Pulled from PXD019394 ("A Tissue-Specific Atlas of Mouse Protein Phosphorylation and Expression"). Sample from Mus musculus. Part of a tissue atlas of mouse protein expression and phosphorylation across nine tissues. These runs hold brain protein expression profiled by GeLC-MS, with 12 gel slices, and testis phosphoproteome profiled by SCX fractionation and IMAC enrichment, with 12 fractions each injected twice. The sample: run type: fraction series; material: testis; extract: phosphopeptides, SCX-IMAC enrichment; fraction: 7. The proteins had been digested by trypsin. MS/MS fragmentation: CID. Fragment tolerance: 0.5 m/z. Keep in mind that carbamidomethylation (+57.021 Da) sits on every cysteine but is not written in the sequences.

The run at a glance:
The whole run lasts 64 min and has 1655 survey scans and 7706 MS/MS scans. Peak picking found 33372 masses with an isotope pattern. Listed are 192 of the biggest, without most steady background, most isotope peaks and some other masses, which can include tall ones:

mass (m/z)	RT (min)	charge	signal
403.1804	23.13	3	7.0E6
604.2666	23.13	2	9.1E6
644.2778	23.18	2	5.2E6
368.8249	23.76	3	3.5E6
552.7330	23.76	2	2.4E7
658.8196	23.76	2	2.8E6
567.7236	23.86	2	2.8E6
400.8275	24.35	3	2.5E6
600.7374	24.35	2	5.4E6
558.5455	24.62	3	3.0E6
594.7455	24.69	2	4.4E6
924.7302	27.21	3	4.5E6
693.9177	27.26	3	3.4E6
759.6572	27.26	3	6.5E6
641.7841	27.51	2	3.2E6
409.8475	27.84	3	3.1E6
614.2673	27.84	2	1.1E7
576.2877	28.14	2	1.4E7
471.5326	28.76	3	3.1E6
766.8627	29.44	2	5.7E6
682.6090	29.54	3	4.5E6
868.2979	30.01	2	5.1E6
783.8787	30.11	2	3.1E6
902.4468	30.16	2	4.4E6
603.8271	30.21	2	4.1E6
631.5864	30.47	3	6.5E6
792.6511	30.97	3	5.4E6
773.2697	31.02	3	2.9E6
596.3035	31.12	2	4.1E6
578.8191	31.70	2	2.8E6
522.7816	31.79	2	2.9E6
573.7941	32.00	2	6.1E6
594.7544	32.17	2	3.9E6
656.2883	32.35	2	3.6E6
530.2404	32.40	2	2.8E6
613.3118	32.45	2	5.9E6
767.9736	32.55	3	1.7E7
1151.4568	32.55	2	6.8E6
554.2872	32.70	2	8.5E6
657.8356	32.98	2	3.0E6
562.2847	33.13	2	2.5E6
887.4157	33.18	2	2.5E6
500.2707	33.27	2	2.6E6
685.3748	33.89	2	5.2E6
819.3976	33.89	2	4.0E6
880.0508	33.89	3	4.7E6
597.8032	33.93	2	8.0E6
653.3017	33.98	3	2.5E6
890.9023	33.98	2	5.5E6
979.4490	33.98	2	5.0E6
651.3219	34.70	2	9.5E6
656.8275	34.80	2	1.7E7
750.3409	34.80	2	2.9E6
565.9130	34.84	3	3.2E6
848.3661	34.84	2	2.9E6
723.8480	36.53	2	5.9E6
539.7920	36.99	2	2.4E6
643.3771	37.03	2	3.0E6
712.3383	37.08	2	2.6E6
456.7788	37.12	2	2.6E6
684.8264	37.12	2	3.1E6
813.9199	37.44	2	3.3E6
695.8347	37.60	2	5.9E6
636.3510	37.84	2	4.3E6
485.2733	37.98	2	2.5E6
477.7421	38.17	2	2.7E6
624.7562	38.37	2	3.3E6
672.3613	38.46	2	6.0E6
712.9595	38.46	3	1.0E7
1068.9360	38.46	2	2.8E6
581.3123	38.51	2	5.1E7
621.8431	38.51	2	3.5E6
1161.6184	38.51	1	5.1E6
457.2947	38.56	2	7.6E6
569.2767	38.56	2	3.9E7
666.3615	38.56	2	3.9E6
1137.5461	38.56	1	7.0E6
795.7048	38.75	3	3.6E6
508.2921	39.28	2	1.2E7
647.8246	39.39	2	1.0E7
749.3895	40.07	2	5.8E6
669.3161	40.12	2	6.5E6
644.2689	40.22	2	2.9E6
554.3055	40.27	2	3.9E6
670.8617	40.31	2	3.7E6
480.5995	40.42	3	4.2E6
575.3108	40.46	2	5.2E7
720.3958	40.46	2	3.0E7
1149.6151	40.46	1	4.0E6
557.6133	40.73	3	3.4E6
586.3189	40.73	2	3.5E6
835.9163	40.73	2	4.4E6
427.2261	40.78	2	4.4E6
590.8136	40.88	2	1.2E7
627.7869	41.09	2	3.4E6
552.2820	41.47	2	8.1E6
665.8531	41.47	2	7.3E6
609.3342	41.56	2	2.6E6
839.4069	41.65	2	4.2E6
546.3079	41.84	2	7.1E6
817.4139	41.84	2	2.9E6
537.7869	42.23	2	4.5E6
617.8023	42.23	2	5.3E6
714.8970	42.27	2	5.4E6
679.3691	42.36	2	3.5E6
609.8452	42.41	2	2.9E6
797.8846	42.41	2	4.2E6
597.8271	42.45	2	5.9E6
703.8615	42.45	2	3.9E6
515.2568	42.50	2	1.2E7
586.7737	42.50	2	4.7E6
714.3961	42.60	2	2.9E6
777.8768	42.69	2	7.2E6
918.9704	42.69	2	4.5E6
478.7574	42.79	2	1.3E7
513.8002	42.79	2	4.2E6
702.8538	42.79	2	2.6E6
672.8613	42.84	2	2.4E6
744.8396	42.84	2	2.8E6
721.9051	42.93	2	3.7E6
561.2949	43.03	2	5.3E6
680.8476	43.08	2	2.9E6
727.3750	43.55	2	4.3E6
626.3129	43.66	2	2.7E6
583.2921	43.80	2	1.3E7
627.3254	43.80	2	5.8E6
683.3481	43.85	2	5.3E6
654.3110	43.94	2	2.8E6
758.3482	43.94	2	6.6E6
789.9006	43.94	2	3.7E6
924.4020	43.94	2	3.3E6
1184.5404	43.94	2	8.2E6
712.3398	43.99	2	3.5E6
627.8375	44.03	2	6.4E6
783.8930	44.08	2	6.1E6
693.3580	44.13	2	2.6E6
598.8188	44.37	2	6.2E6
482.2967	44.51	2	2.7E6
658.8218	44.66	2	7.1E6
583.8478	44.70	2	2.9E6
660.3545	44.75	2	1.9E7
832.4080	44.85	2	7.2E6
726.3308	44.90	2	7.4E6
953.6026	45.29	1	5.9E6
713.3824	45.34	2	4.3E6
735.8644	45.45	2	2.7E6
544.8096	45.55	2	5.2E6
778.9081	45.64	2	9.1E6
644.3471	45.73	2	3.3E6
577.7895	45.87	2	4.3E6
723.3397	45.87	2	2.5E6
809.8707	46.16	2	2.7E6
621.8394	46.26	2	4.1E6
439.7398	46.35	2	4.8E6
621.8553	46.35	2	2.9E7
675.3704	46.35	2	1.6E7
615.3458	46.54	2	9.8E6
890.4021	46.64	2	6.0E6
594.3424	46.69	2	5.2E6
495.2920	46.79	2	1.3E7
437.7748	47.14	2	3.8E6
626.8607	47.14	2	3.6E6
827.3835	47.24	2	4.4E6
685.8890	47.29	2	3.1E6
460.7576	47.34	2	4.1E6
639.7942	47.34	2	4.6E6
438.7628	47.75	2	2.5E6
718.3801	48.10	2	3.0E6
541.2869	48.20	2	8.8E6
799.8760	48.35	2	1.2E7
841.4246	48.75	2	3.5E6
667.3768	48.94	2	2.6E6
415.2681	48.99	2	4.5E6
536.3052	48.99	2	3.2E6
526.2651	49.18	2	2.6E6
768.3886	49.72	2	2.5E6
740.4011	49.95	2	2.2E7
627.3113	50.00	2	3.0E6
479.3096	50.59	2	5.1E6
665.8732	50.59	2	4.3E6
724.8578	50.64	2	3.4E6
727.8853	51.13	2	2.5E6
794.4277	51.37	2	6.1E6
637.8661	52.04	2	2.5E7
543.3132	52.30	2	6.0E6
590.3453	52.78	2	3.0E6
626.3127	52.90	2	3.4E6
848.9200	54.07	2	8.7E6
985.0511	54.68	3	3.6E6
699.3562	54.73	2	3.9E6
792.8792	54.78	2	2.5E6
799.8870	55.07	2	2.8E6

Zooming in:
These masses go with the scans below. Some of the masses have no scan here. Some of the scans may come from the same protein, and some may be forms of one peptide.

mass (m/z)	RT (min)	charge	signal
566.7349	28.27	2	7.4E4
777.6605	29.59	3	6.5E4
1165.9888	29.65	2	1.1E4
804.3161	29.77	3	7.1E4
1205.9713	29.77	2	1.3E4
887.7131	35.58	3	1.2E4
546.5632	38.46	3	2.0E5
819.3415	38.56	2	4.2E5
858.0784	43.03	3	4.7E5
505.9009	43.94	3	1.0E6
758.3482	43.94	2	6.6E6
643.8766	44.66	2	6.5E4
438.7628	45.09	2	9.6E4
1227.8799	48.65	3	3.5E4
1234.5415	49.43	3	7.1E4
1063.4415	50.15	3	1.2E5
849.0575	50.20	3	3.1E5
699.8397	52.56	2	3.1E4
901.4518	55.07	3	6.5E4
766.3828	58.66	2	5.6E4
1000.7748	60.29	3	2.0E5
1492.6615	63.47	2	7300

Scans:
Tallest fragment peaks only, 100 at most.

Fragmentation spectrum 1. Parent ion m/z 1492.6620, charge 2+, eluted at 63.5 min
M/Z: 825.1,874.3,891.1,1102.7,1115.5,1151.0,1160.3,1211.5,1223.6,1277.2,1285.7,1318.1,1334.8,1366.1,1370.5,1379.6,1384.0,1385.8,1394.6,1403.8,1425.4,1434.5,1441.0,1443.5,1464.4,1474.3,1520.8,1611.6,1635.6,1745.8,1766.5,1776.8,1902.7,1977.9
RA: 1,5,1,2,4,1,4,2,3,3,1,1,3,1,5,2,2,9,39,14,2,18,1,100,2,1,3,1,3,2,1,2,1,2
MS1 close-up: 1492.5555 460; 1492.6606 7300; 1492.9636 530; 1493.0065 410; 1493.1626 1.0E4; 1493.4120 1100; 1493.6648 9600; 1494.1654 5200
Assigned peaks: {"874.3": "y8+", "1115.5": "y10+", "1160.3": "y20++", "1370.5": "b24-H3PO4++", "1384.0": "b23++", "1443.5": "precursor-H3PO4++", "1464.4": "b12+", "1520.8": "y13+", "1635.6": "y14+", "1745.8": "y15-H2O+"}
Candidate: S[Phospho]LMSS[Phospho]PEDLTKDFEELKAEEIDVAK (50%) / SLMS[Phospho]S[Phospho]PEDLTKDFEELKAEEIDVAK (20%) / S[Phospho]LMS[Phospho]SPEDLTKDFEELKAEEIDVAK (10%)
Localization is not certain.
Protein: Microtubule-associated protein 1B (Map1b, P14873), if the peptide is right

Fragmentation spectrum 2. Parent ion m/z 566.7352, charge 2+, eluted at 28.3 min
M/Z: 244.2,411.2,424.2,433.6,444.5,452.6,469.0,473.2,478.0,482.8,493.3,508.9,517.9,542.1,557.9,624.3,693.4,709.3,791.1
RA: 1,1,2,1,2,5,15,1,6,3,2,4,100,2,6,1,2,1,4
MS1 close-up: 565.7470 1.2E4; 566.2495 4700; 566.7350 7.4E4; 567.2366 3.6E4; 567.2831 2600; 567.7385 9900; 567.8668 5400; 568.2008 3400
Assigned peaks: no assignments
Candidate: unassigned

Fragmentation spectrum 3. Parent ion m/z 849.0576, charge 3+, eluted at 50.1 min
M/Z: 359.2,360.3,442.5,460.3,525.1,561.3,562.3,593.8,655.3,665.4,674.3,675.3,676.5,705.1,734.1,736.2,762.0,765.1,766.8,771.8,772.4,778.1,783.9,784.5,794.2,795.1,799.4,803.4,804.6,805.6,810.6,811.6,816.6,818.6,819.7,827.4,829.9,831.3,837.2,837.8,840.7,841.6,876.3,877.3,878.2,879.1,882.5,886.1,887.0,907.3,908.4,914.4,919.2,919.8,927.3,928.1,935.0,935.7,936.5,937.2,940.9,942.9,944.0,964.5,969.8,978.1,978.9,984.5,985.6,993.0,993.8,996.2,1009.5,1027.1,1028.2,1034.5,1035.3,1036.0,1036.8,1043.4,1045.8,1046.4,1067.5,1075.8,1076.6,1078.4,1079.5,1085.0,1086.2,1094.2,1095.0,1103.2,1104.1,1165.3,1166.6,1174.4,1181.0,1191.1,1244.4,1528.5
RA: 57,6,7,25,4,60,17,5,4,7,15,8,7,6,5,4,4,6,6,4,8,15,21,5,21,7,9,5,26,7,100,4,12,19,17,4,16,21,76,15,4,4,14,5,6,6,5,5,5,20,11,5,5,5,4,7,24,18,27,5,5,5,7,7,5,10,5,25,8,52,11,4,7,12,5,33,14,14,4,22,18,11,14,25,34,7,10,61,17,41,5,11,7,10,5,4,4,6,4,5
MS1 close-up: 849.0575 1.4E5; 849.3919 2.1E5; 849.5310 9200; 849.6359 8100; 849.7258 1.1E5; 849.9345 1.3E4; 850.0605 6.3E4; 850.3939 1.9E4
Assigned peaks: {"359.2": "y3+", "360.3": "y3+ isotope", "460.3": "y4+", "561.3": "y5+", "562.3": "y5+ isotope", "665.4": "b6+", "674.3": "y6+", "675.3": "y6+ isotope", "803.4": "y7+", "816.6": "precursor-H3PO4+++", "827.4": "y15-H3PO4++", "876.3": "y15++", "936.5": "b16++", "940.9": "y16++", "944.0": "b17-H3PO4++", "964.5": "b9+", "993.0": "b17++", "1034.5": "b18-H2O++", "1043.4": "b18++", "1046.4": "y18++ or y9+", "1085.0": "b19-H2O++", "1094.2": "b19++", "1103.2": "y19++"}
Candidate: KLVNPLELGNS[Phospho]SS[Phospho]QDEITTPSR (40%) / KLVNPLELGNSS[Phospho]S[Phospho]QDEITTPSR (40%) / KLVNPLELGNS[Phospho]S[Phospho]SQDEITTPSR (20%)
Localization is not certain.
Protein: Synaptonemal complex protein 2 (Sycp2, Q9CUU3)

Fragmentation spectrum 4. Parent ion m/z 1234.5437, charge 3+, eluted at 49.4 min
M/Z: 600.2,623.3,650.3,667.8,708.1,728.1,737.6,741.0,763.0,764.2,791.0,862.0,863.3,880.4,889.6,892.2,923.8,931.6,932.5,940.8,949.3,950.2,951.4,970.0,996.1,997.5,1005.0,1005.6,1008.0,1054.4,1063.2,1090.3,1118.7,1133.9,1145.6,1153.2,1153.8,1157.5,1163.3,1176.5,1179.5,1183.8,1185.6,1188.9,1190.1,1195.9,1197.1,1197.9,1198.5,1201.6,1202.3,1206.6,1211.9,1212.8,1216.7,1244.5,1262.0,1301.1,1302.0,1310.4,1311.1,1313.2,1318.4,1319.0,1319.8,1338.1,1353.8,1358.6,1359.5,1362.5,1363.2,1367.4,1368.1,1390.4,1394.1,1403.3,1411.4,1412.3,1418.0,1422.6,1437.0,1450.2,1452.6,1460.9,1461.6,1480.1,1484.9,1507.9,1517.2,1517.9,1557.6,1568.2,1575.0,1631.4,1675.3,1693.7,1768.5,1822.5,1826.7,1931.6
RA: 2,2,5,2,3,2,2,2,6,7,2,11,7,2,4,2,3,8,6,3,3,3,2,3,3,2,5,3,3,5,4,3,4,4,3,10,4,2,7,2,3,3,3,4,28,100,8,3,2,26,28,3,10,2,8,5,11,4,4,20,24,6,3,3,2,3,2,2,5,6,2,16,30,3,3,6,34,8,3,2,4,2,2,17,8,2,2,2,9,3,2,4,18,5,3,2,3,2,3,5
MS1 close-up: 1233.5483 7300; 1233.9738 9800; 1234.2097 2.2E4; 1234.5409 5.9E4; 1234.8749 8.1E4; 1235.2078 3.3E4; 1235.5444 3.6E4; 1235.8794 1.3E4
Assigned peaks: {"1005.0": "y16++", "1054.4": "y17++", "1153.2": "b22-H3PO4++ or b31-H3PO4+++", "1201.6": "precursor-H3PO4+++", "1202.3": "b22++", "1262.0": "y21++", "1310.4": "y22++", "1367.4": "y23++", "1411.4": "y24++", "1460.9": "y25++", "1517.2": "y26++", "1575.0": "y27++", "1631.4": "y28++"}
Candidate: ENPVLDIVSNPEQSAVEQGDS[Phospho]NSS[Phospho]FNEHLKEK picked at isotope +1 (20%) / ENPVLDIVSNPEQSAVEQGDS[Phospho]N[Deamidated]SS[Phospho]FNEHLKEK (15%) / ENPVLDIVSNPEQSAVEQGDSNS[Phospho]S[Phospho]FNEHLKEK picked at isotope +1 (15%) / ENPVLDIVSNPEQSAVEQGDS[Phospho]NS[Phospho]SFNEHLKEK picked at isotope +1 (15%)
Protein: TP53-binding protein 1 (Tp53bp1, P70399), if the peptide is right

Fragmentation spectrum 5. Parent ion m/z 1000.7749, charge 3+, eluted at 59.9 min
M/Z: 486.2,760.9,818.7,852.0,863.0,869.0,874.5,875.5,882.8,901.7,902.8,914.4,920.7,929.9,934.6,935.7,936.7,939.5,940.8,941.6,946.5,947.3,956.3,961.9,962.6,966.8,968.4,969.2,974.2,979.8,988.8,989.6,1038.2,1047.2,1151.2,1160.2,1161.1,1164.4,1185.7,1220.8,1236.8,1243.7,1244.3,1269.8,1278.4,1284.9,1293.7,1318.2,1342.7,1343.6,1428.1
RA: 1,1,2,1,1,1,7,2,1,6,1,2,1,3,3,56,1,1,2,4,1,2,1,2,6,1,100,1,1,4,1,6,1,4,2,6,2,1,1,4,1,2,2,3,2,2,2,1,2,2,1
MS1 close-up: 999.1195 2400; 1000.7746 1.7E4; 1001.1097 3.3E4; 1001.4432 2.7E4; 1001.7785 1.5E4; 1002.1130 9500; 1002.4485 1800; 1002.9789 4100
Assigned peaks: {"818.7": "y14++", "874.5": "y8+", "875.5": "y8+ isotope", "934.6": "b15-H2O++", "968.4": "precursor-H3PO4+++", "989.6": "y17++", "1047.2": "y18++", "1160.2": "y20++", "1243.7": "y21++", "1342.7": "b22++"}
Candidate: S[Phospho]LM[Oxidation]SS[Phospho]PEDLTKDFEELKAEEIDVAK (45%) / SLM[Oxidation]S[Phospho]S[Phospho]PEDLTKDFEELKAEEIDVAK (45%) / S[Phospho]LM[Oxidation]S[Phospho]SPEDLTKDFEELKAEEIDVAK (5%)
Localization is not certain.
Protein: Microtubule-associated protein 1B (Map1b, P14873)

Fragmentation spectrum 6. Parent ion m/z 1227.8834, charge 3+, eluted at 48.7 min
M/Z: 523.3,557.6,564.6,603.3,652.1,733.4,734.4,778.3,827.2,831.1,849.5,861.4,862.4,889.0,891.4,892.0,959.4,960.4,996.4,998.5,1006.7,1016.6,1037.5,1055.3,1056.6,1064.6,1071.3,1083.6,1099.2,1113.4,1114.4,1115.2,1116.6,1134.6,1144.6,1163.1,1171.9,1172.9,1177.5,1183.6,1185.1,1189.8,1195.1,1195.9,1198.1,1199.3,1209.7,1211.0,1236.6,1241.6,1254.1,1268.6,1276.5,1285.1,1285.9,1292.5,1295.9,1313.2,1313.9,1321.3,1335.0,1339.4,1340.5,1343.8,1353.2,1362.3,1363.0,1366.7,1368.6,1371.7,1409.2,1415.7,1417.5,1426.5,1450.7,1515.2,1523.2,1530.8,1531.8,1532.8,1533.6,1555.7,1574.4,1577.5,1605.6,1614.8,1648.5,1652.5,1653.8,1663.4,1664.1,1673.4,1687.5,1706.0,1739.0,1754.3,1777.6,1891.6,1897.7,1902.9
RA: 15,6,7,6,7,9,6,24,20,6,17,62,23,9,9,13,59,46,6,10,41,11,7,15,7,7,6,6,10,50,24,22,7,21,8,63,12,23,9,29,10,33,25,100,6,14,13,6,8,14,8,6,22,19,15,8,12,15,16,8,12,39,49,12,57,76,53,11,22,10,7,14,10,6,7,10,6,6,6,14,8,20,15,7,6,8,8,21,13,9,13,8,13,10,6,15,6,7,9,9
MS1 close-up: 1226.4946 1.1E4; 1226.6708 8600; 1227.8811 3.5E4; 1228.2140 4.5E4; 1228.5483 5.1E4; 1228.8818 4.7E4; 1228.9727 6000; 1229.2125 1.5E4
Assigned peaks: {"523.3": "b5-H3PO4+", "603.3": "b5-H2O+", "733.4": "b7-H3PO4+", "849.5": "y7+", "861.4": "b8-H3PO4+", "862.4": "b8-H3PO4+ isotope", "891.4": "y15++", "959.4": "b8+", "960.4": "b8+ isotope", "1006.7": "y17++", "1016.6": "y8+", "1113.4": "y9+", "1114.4": "y9+ isotope", "1144.6": "y10-H3PO4+", "1163.1": "b21-H2O++", "1171.9": "b21++ or b22-H3PO4++", "1195.1": "precursor-H3PO4+++", "1241.6": "y11-H3PO4+", "1268.6": "b11-H2O+", "1285.1": "b23++", "1313.9": "y23++", "1339.4": "y11+", "1353.2": "y24-H2O++", "1362.3": "y24++", "1415.7": "b12+", "1450.7": "y12-H2O+", "1555.7": "y13+", "1605.6": "y28-H2O++", "1614.8": "y28++", "1663.4": "y29++", "1754.3": "b31++"}
Candidate: SRIPS[Phospho]PLQPETEGTPDDEPSEPEPS[Phospho]PSTLIYR (80%) / S[Phospho]RIPSPLQPETEGTPDDEPSEPEPS[Phospho]PSTLIYR (10%)
Localization is not certain.
Protein: Protein lin-37 homolog (Lin37, Q9D8N6)

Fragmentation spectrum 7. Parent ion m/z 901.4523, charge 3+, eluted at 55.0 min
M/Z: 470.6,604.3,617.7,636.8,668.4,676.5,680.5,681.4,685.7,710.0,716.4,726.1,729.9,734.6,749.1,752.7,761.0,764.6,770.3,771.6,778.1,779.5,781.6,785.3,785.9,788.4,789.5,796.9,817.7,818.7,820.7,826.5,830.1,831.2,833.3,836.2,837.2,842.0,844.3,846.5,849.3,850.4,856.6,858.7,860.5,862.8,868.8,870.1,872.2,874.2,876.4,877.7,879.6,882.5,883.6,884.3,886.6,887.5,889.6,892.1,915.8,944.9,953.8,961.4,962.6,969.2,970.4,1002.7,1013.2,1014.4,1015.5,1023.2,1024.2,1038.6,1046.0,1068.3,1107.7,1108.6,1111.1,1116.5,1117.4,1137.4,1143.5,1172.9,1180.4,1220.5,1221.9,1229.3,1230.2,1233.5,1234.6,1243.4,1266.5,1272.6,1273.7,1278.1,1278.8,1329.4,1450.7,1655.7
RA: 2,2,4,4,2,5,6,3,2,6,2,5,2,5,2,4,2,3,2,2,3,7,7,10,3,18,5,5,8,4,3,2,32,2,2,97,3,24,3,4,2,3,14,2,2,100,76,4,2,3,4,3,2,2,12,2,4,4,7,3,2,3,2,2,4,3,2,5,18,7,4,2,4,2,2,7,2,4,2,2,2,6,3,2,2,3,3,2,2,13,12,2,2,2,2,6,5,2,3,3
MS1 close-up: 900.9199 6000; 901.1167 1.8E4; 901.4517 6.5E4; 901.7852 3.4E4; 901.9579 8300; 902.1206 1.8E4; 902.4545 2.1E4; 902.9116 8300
Assigned peaks: {"680.5": "y6+", "710.0": "y13++", "781.6": "y7+", "817.7": "y15++", "868.8": "precursor-H3PO4+++", "962.6": "b17-H3PO4++", "969.2": "y17++", "1068.3": "b8+", "1111.1": "y20-H3PO4++", "1137.4": "b9-H2O+", "1229.3": "b22-H3PO4++", "1233.5": "y11+", "1234.6": "y11+ isotope", "1278.1": "b22++"}
Candidate: S[Phospho]QSS[Phospho]SQFRSQGKPIELTPLPLLK picked at isotope +1 (30%) / SQS[Phospho]S[Phospho]SQFRSQGKPIELTPLPLLK picked at isotope +1 (25%) / S[Phospho]QSSS[Phospho]QFRSQGKPIELTPLPLLK picked at isotope +1 (15%) / SQS[Phospho]SS[Phospho]QFRSQGKPIELTPLPLLK picked at isotope +1 (10%)
Localization is not certain.
Protein: Serine/threonine-protein phosphatase 2A 56 kDa regulatory subunit epsilon isoform (Ppp2r5e, Q61151), if the peptide is right

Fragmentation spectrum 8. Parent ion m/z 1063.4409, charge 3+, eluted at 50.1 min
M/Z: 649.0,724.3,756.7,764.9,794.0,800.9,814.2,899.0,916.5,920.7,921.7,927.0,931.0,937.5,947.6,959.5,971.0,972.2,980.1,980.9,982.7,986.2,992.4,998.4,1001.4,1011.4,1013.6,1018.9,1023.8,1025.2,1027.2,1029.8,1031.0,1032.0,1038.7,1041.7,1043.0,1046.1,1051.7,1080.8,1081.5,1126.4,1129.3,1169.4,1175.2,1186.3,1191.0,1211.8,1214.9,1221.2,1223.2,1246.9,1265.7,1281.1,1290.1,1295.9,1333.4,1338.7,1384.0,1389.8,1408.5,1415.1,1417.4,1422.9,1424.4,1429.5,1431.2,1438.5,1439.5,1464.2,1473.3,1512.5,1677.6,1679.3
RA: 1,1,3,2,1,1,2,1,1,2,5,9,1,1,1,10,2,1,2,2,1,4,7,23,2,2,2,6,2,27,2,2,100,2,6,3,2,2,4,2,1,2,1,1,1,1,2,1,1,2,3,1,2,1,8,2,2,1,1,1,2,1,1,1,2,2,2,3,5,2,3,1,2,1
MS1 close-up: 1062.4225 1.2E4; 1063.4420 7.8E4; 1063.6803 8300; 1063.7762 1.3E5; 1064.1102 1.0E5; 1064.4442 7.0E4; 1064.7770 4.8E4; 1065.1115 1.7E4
Assigned peaks: {"756.7": "y12++", "959.5": "y24-H3PO4+++", "971.0": "y16-H2O++", "980.1": "y16++", "992.4": "y24+++", "1031.0": "precursor-H3PO4+++", "1290.1": "y21++", "1408.5": "b23++", "1431.2": "y23++", "1438.5": "y24-H3PO4++", "1464.2": "b24-H2O++"}
Candidate: TLLS[Phospho]DTETECGCDDSKTDIS[Phospho]WLKEPK (35%) / TLLSDT[Phospho]ETECGCDDSKTDIS[Phospho]WLKEPK (20%) / TLLS[Phospho]DTETECGCDDS[Phospho]KTDISWLKEPK (10%) / TLLSDTET[Phospho]ECGCDDSKTDIS[Phospho]WLKEPK (10%)
Localization is not certain.
Protein: Synaptonemal complex protein 2 (Sycp2, Q9CUU3), if the peptide is right

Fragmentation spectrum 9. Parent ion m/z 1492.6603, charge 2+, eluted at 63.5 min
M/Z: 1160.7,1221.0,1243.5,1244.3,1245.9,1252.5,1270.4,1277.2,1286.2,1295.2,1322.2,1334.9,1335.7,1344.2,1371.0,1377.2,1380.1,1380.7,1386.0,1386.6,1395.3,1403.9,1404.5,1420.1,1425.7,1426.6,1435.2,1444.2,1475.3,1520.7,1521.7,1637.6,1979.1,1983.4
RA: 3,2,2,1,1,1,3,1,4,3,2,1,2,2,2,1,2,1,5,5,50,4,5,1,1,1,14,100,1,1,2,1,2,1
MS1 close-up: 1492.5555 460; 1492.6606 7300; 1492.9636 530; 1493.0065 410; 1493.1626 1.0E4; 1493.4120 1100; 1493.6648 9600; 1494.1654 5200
Assigned peaks: no assignments
Candidate: S[Phospho]LMSS[Phospho]PEDLTKDFEELKAEEIDVAK (40%) / SLMS[Phospho]S[Phospho]PEDLTKDFEELKAEEIDVAK (25%) / S[Phospho]LMSSPEDLT[Phospho]KDFEELKAEEIDVAK (10%) / SLMSS[Phospho]PEDLT[Phospho]KDFEELKAEEIDVAK (5%)
Localization is not certain.
Protein: Microtubule-associated protein 1B (Map1b, P14873), if the peptide is right

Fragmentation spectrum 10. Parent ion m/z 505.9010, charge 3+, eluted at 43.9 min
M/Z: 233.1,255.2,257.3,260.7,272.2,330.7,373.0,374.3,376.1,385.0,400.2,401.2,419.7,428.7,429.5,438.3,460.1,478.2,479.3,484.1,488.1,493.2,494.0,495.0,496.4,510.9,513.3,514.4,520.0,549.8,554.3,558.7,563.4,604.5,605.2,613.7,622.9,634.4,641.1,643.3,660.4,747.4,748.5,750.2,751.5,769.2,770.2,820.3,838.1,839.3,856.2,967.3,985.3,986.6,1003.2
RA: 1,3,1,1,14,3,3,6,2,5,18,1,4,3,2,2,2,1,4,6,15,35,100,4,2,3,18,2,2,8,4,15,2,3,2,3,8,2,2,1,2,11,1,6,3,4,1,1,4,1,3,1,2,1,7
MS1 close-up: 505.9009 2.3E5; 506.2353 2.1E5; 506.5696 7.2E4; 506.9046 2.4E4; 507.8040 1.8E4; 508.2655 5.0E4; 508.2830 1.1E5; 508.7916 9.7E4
Assigned peaks: {"255.2": "y2-NH3+", "272.2": "y2+", "330.7": "y5++", "373.0": "b3-H2O+", "374.3": "y6++", "385.0": "b6++", "400.2": "y3+", "401.2": "y3+ isotope", "419.7": "b7-H2O++", "428.7": "b7++", "460.1": "b4-H2O+", "493.2": "b8-H2O++", "513.3": "y4+", "514.4": "y4+ isotope", "549.8": "b9-H2O++", "554.3": "y9-H2O++", "558.7": "b9++", "613.7": "b10-H2O++", "622.9": "b10++", "660.4": "y5+", "747.4": "y6+", "748.5": "y6+ isotope", "769.2": "b6+", "770.2": "b6+ isotope", "856.2": "b7+", "1003.2": "b8+"}
Candidate: ETCSYQSFLQPR (99%)
Protein: Testis-expressed protein 101 (Tex101, Q9JMI7)

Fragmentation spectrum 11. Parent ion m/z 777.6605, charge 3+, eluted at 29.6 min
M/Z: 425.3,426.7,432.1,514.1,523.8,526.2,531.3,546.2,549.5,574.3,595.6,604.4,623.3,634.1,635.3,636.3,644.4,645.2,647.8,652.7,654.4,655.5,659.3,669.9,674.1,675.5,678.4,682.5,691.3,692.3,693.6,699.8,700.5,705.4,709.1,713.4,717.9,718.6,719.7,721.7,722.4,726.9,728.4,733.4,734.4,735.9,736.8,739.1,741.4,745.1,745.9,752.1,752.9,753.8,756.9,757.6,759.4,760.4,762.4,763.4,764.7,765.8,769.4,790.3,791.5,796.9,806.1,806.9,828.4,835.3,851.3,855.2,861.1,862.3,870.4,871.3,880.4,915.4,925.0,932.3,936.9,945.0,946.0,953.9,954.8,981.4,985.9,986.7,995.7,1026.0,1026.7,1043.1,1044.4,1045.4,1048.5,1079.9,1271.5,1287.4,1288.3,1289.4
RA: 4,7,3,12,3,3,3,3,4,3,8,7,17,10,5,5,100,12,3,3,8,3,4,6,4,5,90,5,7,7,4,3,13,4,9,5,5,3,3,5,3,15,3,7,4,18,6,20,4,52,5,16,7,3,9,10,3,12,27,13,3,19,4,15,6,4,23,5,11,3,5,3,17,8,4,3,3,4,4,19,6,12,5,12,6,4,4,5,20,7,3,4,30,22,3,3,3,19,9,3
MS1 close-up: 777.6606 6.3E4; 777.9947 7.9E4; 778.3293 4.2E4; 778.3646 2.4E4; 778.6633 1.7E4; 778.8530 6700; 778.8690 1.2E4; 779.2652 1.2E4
Assigned peaks: {"425.3": "y3+", "526.2": "y4+", "595.6": "y10++ or y11-H3PO4++", "623.3": "y5+", "644.4": "y11++", "692.3": "y6-H3PO4+", "700.5": "b13++", "709.1": "y12++", "726.9": "b14-H2O++", "735.9": "b14++", "745.1": "precursor-H3PO4+++", "752.1": "y13++", "762.4": "b15-H2O++", "790.3": "y6+", "791.5": "y6+ isotope", "806.1": "b16-H3PO4++", "828.4": "b8+", "861.1": "y7+", "862.3": "y7+ isotope", "932.3": "y8+", "945.0": "b18-H2O++", "953.9": "b18++", "995.7": "b19-H3PO4++", "1044.4": "b10+ or b19++", "1287.4": "y11+", "1288.3": "y11+ isotope"}
Candidate: SSPKEEVASEPEEAAS[Phospho]PTT[Phospho]PK (95%)
Protein: Nucleolar protein 56 (Nop56, Q9D6Z1)

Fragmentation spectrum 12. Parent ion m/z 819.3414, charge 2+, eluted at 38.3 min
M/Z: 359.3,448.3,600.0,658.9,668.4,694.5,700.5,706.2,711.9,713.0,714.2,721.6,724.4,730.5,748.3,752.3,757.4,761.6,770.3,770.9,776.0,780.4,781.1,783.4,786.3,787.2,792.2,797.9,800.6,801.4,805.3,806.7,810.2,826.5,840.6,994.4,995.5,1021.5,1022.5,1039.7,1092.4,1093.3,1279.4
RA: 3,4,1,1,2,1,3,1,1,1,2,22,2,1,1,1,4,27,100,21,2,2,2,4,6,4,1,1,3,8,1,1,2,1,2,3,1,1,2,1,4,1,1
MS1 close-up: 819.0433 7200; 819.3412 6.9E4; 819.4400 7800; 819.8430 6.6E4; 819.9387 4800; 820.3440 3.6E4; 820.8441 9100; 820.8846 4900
Assigned peaks: {"359.3": "y3+", "448.3": "b4-H3PO4+", "700.5": "y6+", "757.4": "y7+", "770.3": "precursor-H3PO4++", "783.4": "b7-H3PO4+", "810.2": "precursor-H2O++", "994.4": "y10-H3PO4+", "1092.4": "y10+", "1093.3": "y10+ isotope"}
Candidate: KSYS[Phospho]PAS[Phospho]GPPFSPR (85%) / KS[Phospho]YSPAS[Phospho]GPPFSPR (10%)
Localization is not certain.
Protein: Synaptonemal complex protein 2 (Sycp2, Q9CUU3)

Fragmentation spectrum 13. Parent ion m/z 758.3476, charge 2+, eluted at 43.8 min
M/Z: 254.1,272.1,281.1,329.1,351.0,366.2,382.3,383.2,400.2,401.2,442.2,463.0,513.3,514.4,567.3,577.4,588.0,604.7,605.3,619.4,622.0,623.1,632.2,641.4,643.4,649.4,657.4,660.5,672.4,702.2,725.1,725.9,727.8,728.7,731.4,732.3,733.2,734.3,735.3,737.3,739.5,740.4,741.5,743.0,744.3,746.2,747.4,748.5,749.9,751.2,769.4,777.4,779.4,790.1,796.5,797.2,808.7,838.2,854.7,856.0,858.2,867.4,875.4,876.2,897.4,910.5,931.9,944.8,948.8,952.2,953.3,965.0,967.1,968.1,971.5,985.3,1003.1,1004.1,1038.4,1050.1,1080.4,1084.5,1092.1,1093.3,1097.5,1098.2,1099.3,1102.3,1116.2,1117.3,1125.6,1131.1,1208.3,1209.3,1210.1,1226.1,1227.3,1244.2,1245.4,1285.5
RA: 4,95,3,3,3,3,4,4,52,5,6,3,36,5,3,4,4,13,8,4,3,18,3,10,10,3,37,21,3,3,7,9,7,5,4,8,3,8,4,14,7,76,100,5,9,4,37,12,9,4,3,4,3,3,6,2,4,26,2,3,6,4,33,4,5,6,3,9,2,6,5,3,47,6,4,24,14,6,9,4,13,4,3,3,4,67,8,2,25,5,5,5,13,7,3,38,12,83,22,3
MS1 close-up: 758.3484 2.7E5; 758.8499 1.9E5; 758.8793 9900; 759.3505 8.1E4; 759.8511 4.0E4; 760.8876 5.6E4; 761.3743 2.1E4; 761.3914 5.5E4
The same neutral mass as scan 10, at another charge and at about the same time. Recurring here: scan 10's b6+, b8+, y2+, y3+, y4+, y5+ and y6+.
Assigned peaks: {"254.1": "y2-H2O+", "272.1": "y2+", "383.2": "y3-NH3+", "400.2": "y3+", "401.2": "y3+ isotope", "513.3": "y4+", "514.4": "y4+ isotope", "623.1": "b5-H2O+", "641.4": "b5+", "643.4": "y10++ or y5-NH3+", "660.5": "y5+", "747.4": "y6+", "748.5": "y6+ isotope", "751.2": "b6-H2O+", "769.4": "b6+", "838.2": "b7-H2O+", "875.4": "y7+", "876.2": "y7+ isotope", "985.3": "b8-H2O+", "1003.1": "b8+", "1004.1": "b8+ isotope", "1038.4": "y8+", "1116.2": "b9+", "1117.3": "b9+ isotope", "1125.6": "y9+", "1244.2": "b10+", "1285.5": "y10+"}
Candidate: ETCSYQSFLQPR (99%)
Protein: Testis-expressed protein 101 (Tex101, Q9JMI7)

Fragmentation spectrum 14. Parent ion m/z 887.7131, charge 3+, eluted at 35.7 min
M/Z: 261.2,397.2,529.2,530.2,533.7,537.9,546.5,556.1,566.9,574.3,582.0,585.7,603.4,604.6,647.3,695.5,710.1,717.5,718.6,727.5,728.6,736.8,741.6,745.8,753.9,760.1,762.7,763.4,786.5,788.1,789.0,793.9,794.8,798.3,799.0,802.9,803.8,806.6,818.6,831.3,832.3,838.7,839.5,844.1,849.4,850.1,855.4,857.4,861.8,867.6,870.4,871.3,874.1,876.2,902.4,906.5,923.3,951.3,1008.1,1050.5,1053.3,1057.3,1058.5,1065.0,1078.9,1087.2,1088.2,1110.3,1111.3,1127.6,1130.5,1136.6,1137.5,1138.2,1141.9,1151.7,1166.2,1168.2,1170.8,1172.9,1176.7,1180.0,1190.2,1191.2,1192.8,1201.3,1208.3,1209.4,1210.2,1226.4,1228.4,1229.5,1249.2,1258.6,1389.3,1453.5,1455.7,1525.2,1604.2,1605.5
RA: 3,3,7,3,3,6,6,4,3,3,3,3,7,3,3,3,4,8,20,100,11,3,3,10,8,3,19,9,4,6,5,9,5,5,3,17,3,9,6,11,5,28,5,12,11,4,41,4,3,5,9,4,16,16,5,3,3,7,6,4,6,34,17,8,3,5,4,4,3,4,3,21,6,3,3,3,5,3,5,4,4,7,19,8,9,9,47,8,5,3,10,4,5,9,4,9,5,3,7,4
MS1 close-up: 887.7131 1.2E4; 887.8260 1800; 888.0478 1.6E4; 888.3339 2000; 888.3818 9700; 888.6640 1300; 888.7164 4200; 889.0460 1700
Assigned peaks: {"261.2": "y2+", "647.3": "b6+", "717.5": "b13++", "727.5": "y13++", "745.8": "b14++", "762.7": "y14++", "793.9": "b15-H2O++", "802.9": "b15++", "806.6": "y15++", "831.3": "y7+", "832.3": "y7+ isotope", "855.4": "precursor-H3PO4+++", "923.3": "b18-H3PO4++", "1057.3": "y9+", "1058.5": "y9+ isotope", "1110.3": "b11-H3PO4+", "1111.3": "b11-H3PO4+ isotope", "1136.6": "b21++", "1190.2": "b11-H2O+", "1191.2": "b11-H2O+ isotope", "1201.3": "b22++", "1208.3": "b11+", "1209.4": "b11+ isotope", "1228.4": "y11+", "1229.5": "y11+ isotope", "1453.5": "y13+"}
Candidate: S[Phospho]GHTALNCESAPQGNPELDNVENK (70%) / SGHT[Phospho]ALNCESAPQGNPELDNVENK (30%)
Localization is not certain.
Protein: Partitioning defective 3 homolog B (Pard3b, Q9CSB4)

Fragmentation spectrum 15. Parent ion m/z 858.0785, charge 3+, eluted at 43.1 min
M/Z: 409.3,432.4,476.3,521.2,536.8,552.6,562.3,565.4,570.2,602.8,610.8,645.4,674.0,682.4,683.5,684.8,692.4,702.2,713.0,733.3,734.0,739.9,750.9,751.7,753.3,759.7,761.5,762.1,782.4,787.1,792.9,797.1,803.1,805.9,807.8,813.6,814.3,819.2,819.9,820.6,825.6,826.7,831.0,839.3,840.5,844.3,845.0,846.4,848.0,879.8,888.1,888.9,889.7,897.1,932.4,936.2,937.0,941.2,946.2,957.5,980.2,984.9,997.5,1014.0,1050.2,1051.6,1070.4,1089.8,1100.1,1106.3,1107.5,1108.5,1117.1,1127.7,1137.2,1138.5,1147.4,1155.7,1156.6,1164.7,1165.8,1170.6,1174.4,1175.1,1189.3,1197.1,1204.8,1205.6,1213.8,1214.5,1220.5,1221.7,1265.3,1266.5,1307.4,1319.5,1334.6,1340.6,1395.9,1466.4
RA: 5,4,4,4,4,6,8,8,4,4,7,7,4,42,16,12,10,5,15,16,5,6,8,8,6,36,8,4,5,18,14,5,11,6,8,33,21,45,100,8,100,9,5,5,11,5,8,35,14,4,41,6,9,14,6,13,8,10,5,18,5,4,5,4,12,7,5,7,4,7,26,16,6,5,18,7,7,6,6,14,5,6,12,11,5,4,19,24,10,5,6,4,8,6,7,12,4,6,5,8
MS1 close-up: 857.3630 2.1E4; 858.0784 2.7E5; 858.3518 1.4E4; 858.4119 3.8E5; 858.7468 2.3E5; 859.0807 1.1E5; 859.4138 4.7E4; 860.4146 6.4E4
Assigned peaks: {"521.2": "b5+", "682.4": "y6+", "683.5": "y6+ isotope", "692.4": "b7+", "713.0": "b15-H3PO4++", "733.3": "b14++", "759.7": "y14++", "813.6": "b17-H3PO4++", "819.2": "b16++", "825.6": "precursor-H3PO4+++", "888.1": "b9+", "888.9": "b9+ isotope", "897.1": "b18-H3PO4++", "936.2": "y8+", "937.0": "b18-H2O++", "941.2": "y17++", "957.5": "b10-H3PO4+", "1050.2": "y9+", "1107.5": "y10+", "1108.5": "y10+ isotope", "1174.4": "y22++", "1220.5": "y11+", "1265.3": "b12+", "1307.4": "y12+"}
Candidate: KPPPTGNPVS[Phospho]PLSLGNSS[Phospho]PPNQVK (75%) / KPPPTGNPVSPLS[Phospho]LGNSS[Phospho]PPNQVK (20%)
Localization is not certain.
Protein: Tudor domain-containing protein 1 (Tdrd1, Q99MV1)

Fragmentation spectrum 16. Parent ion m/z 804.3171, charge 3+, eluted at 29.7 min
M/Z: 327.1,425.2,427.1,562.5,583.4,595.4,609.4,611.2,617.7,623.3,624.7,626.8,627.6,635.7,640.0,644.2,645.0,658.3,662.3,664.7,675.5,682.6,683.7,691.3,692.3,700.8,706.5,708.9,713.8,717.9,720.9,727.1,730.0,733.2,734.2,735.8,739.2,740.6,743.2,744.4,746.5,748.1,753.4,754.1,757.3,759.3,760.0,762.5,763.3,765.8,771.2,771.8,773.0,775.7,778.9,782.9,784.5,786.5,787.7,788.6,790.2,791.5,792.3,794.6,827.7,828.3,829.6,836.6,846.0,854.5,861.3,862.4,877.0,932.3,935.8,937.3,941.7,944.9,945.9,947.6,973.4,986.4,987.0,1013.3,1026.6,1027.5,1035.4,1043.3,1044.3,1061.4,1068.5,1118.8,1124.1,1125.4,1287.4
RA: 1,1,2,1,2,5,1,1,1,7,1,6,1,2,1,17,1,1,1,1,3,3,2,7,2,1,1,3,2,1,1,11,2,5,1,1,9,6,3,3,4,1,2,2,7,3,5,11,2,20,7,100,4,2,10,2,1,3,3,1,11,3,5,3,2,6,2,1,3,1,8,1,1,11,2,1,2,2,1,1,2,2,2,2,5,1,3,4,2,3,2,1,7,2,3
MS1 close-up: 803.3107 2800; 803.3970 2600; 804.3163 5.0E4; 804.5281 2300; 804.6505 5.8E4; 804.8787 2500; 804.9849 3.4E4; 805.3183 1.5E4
Compared with scan 11, this peptide measures about 79.97 Da heavier. The peaks in common include that scan's y5+, y6+, y7+, y8+, y11+ and y11++. Moved by the same mass, divided by the ion's charge: that scan's b14++ to 775.7, y13++ to 792.3.
Assigned peaks: {"595.4": "y11-H3PO4++", "623.3": "y5+", "626.8": "b12-H3PO4++", "644.2": "y11++", "691.3": "b13-H3PO4++", "727.1": "b14-H3PO4++", "739.2": "b7-H2O+", "743.2": "y13-H3PO4++", "757.3": "b7+", "762.5": "b15-H3PO4++", "771.8": "precursor-H3PO4+++", "775.7": "b14++", "778.9": "y14-H3PO4++", "790.2": "y6+", "792.3": "y13++", "827.7": "y14++", "846.0": "b16-H3PO4++", "861.3": "y7+", "862.4": "y7+ isotope", "932.3": "y8+", "944.9": "b18-H3PO4++", "1035.4": "b19-H3PO4++", "1043.3": "y9-H2O+", "1044.3": "y9-H2O+ isotope", "1287.4": "y11+"}
Candidate: SSPKEEVAS[Phospho]EPEEAAS[Phospho]PTT[Phospho]PK (95%)
Protein: Nucleolar protein 56 (Nop56, Q9D6Z1)

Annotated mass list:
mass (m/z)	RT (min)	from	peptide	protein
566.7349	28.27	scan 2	unknown	-
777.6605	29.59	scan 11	SSPKEEVASEPEEAAS[Phospho]PTT[Phospho]PK	Nop56
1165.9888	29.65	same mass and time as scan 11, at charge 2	SSPKEEVASEPEEAAS[Phospho]PTT[Phospho]PK	Nop56
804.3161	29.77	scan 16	SSPKEEVAS[Phospho]EPEEAAS[Phospho]PTT[Phospho]PK	Nop56
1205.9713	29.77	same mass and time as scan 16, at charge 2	SSPKEEVAS[Phospho]EPEEAAS[Phospho]PTT[Phospho]PK	Nop56
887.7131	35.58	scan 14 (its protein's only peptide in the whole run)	S[Phospho]GHTALNCESAPQGNPELDNVENK (site uncertain)	Pard3b (rests on one peptide)
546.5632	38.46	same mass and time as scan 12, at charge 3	KSYS[Phospho]PAS[Phospho]GPPFSPR (site uncertain)	Sycp2
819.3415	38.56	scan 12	KSYS[Phospho]PAS[Phospho]GPPFSPR (site uncertain)	Sycp2
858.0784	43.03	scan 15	KPPPTGNPVS[Phospho]PLSLGNSS[Phospho]PPNQVK (site uncertain)	Tdrd1
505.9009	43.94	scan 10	ETCSYQSFLQPR	Tex101
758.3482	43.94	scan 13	ETCSYQSFLQPR	Tex101
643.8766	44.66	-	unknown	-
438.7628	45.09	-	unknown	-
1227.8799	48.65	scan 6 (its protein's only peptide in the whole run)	SRIPS[Phospho]PLQPETEGTPDDEPSEPEPS[Phospho]PSTLIYR (site uncertain)	Lin37 (rests on one peptide)
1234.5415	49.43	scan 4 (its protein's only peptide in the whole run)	ENPVLDIVSNPEQSAVEQGDS[Phospho]NSS[Phospho]FNEHLKEK picked at isotope +1 (only a guess)	Tp53bp1, if the peptide is right (rests on one peptide)
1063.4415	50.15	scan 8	TLLS[Phospho]DTETECGCDDSKTDIS[Phospho]WLKEPK (only a guess)	Sycp2, if the peptide is right
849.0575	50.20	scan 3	KLVNPLELGNS[Phospho]SS[Phospho]QDEITTPSR (site uncertain)	Sycp2
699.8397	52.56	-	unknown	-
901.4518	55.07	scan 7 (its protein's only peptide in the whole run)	S[Phospho]QSS[Phospho]SQFRSQGKPIELTPLPLLK picked at isotope +1 (only a guess)	Ppp2r5e, if the peptide is right (rests on one peptide)
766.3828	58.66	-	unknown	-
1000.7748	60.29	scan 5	S[Phospho]LM[Oxidation]SS[Phospho]PEDLTKDFEELKAEEIDVAK (site uncertain)	Map1b
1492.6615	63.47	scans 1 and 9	S[Phospho]LMSS[Phospho]PEDLTKDFEELKAEEIDVAK (uncertain)	Map1b, if the peptide is right

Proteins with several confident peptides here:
- Scans 3 and 12: 2 peptides of Synaptonemal complex protein 2 (Sycp2, Q9CUU3). These scans cover residues 446-467 and 1153-1166 of its 1500 residues. Scan 8 may belong here too.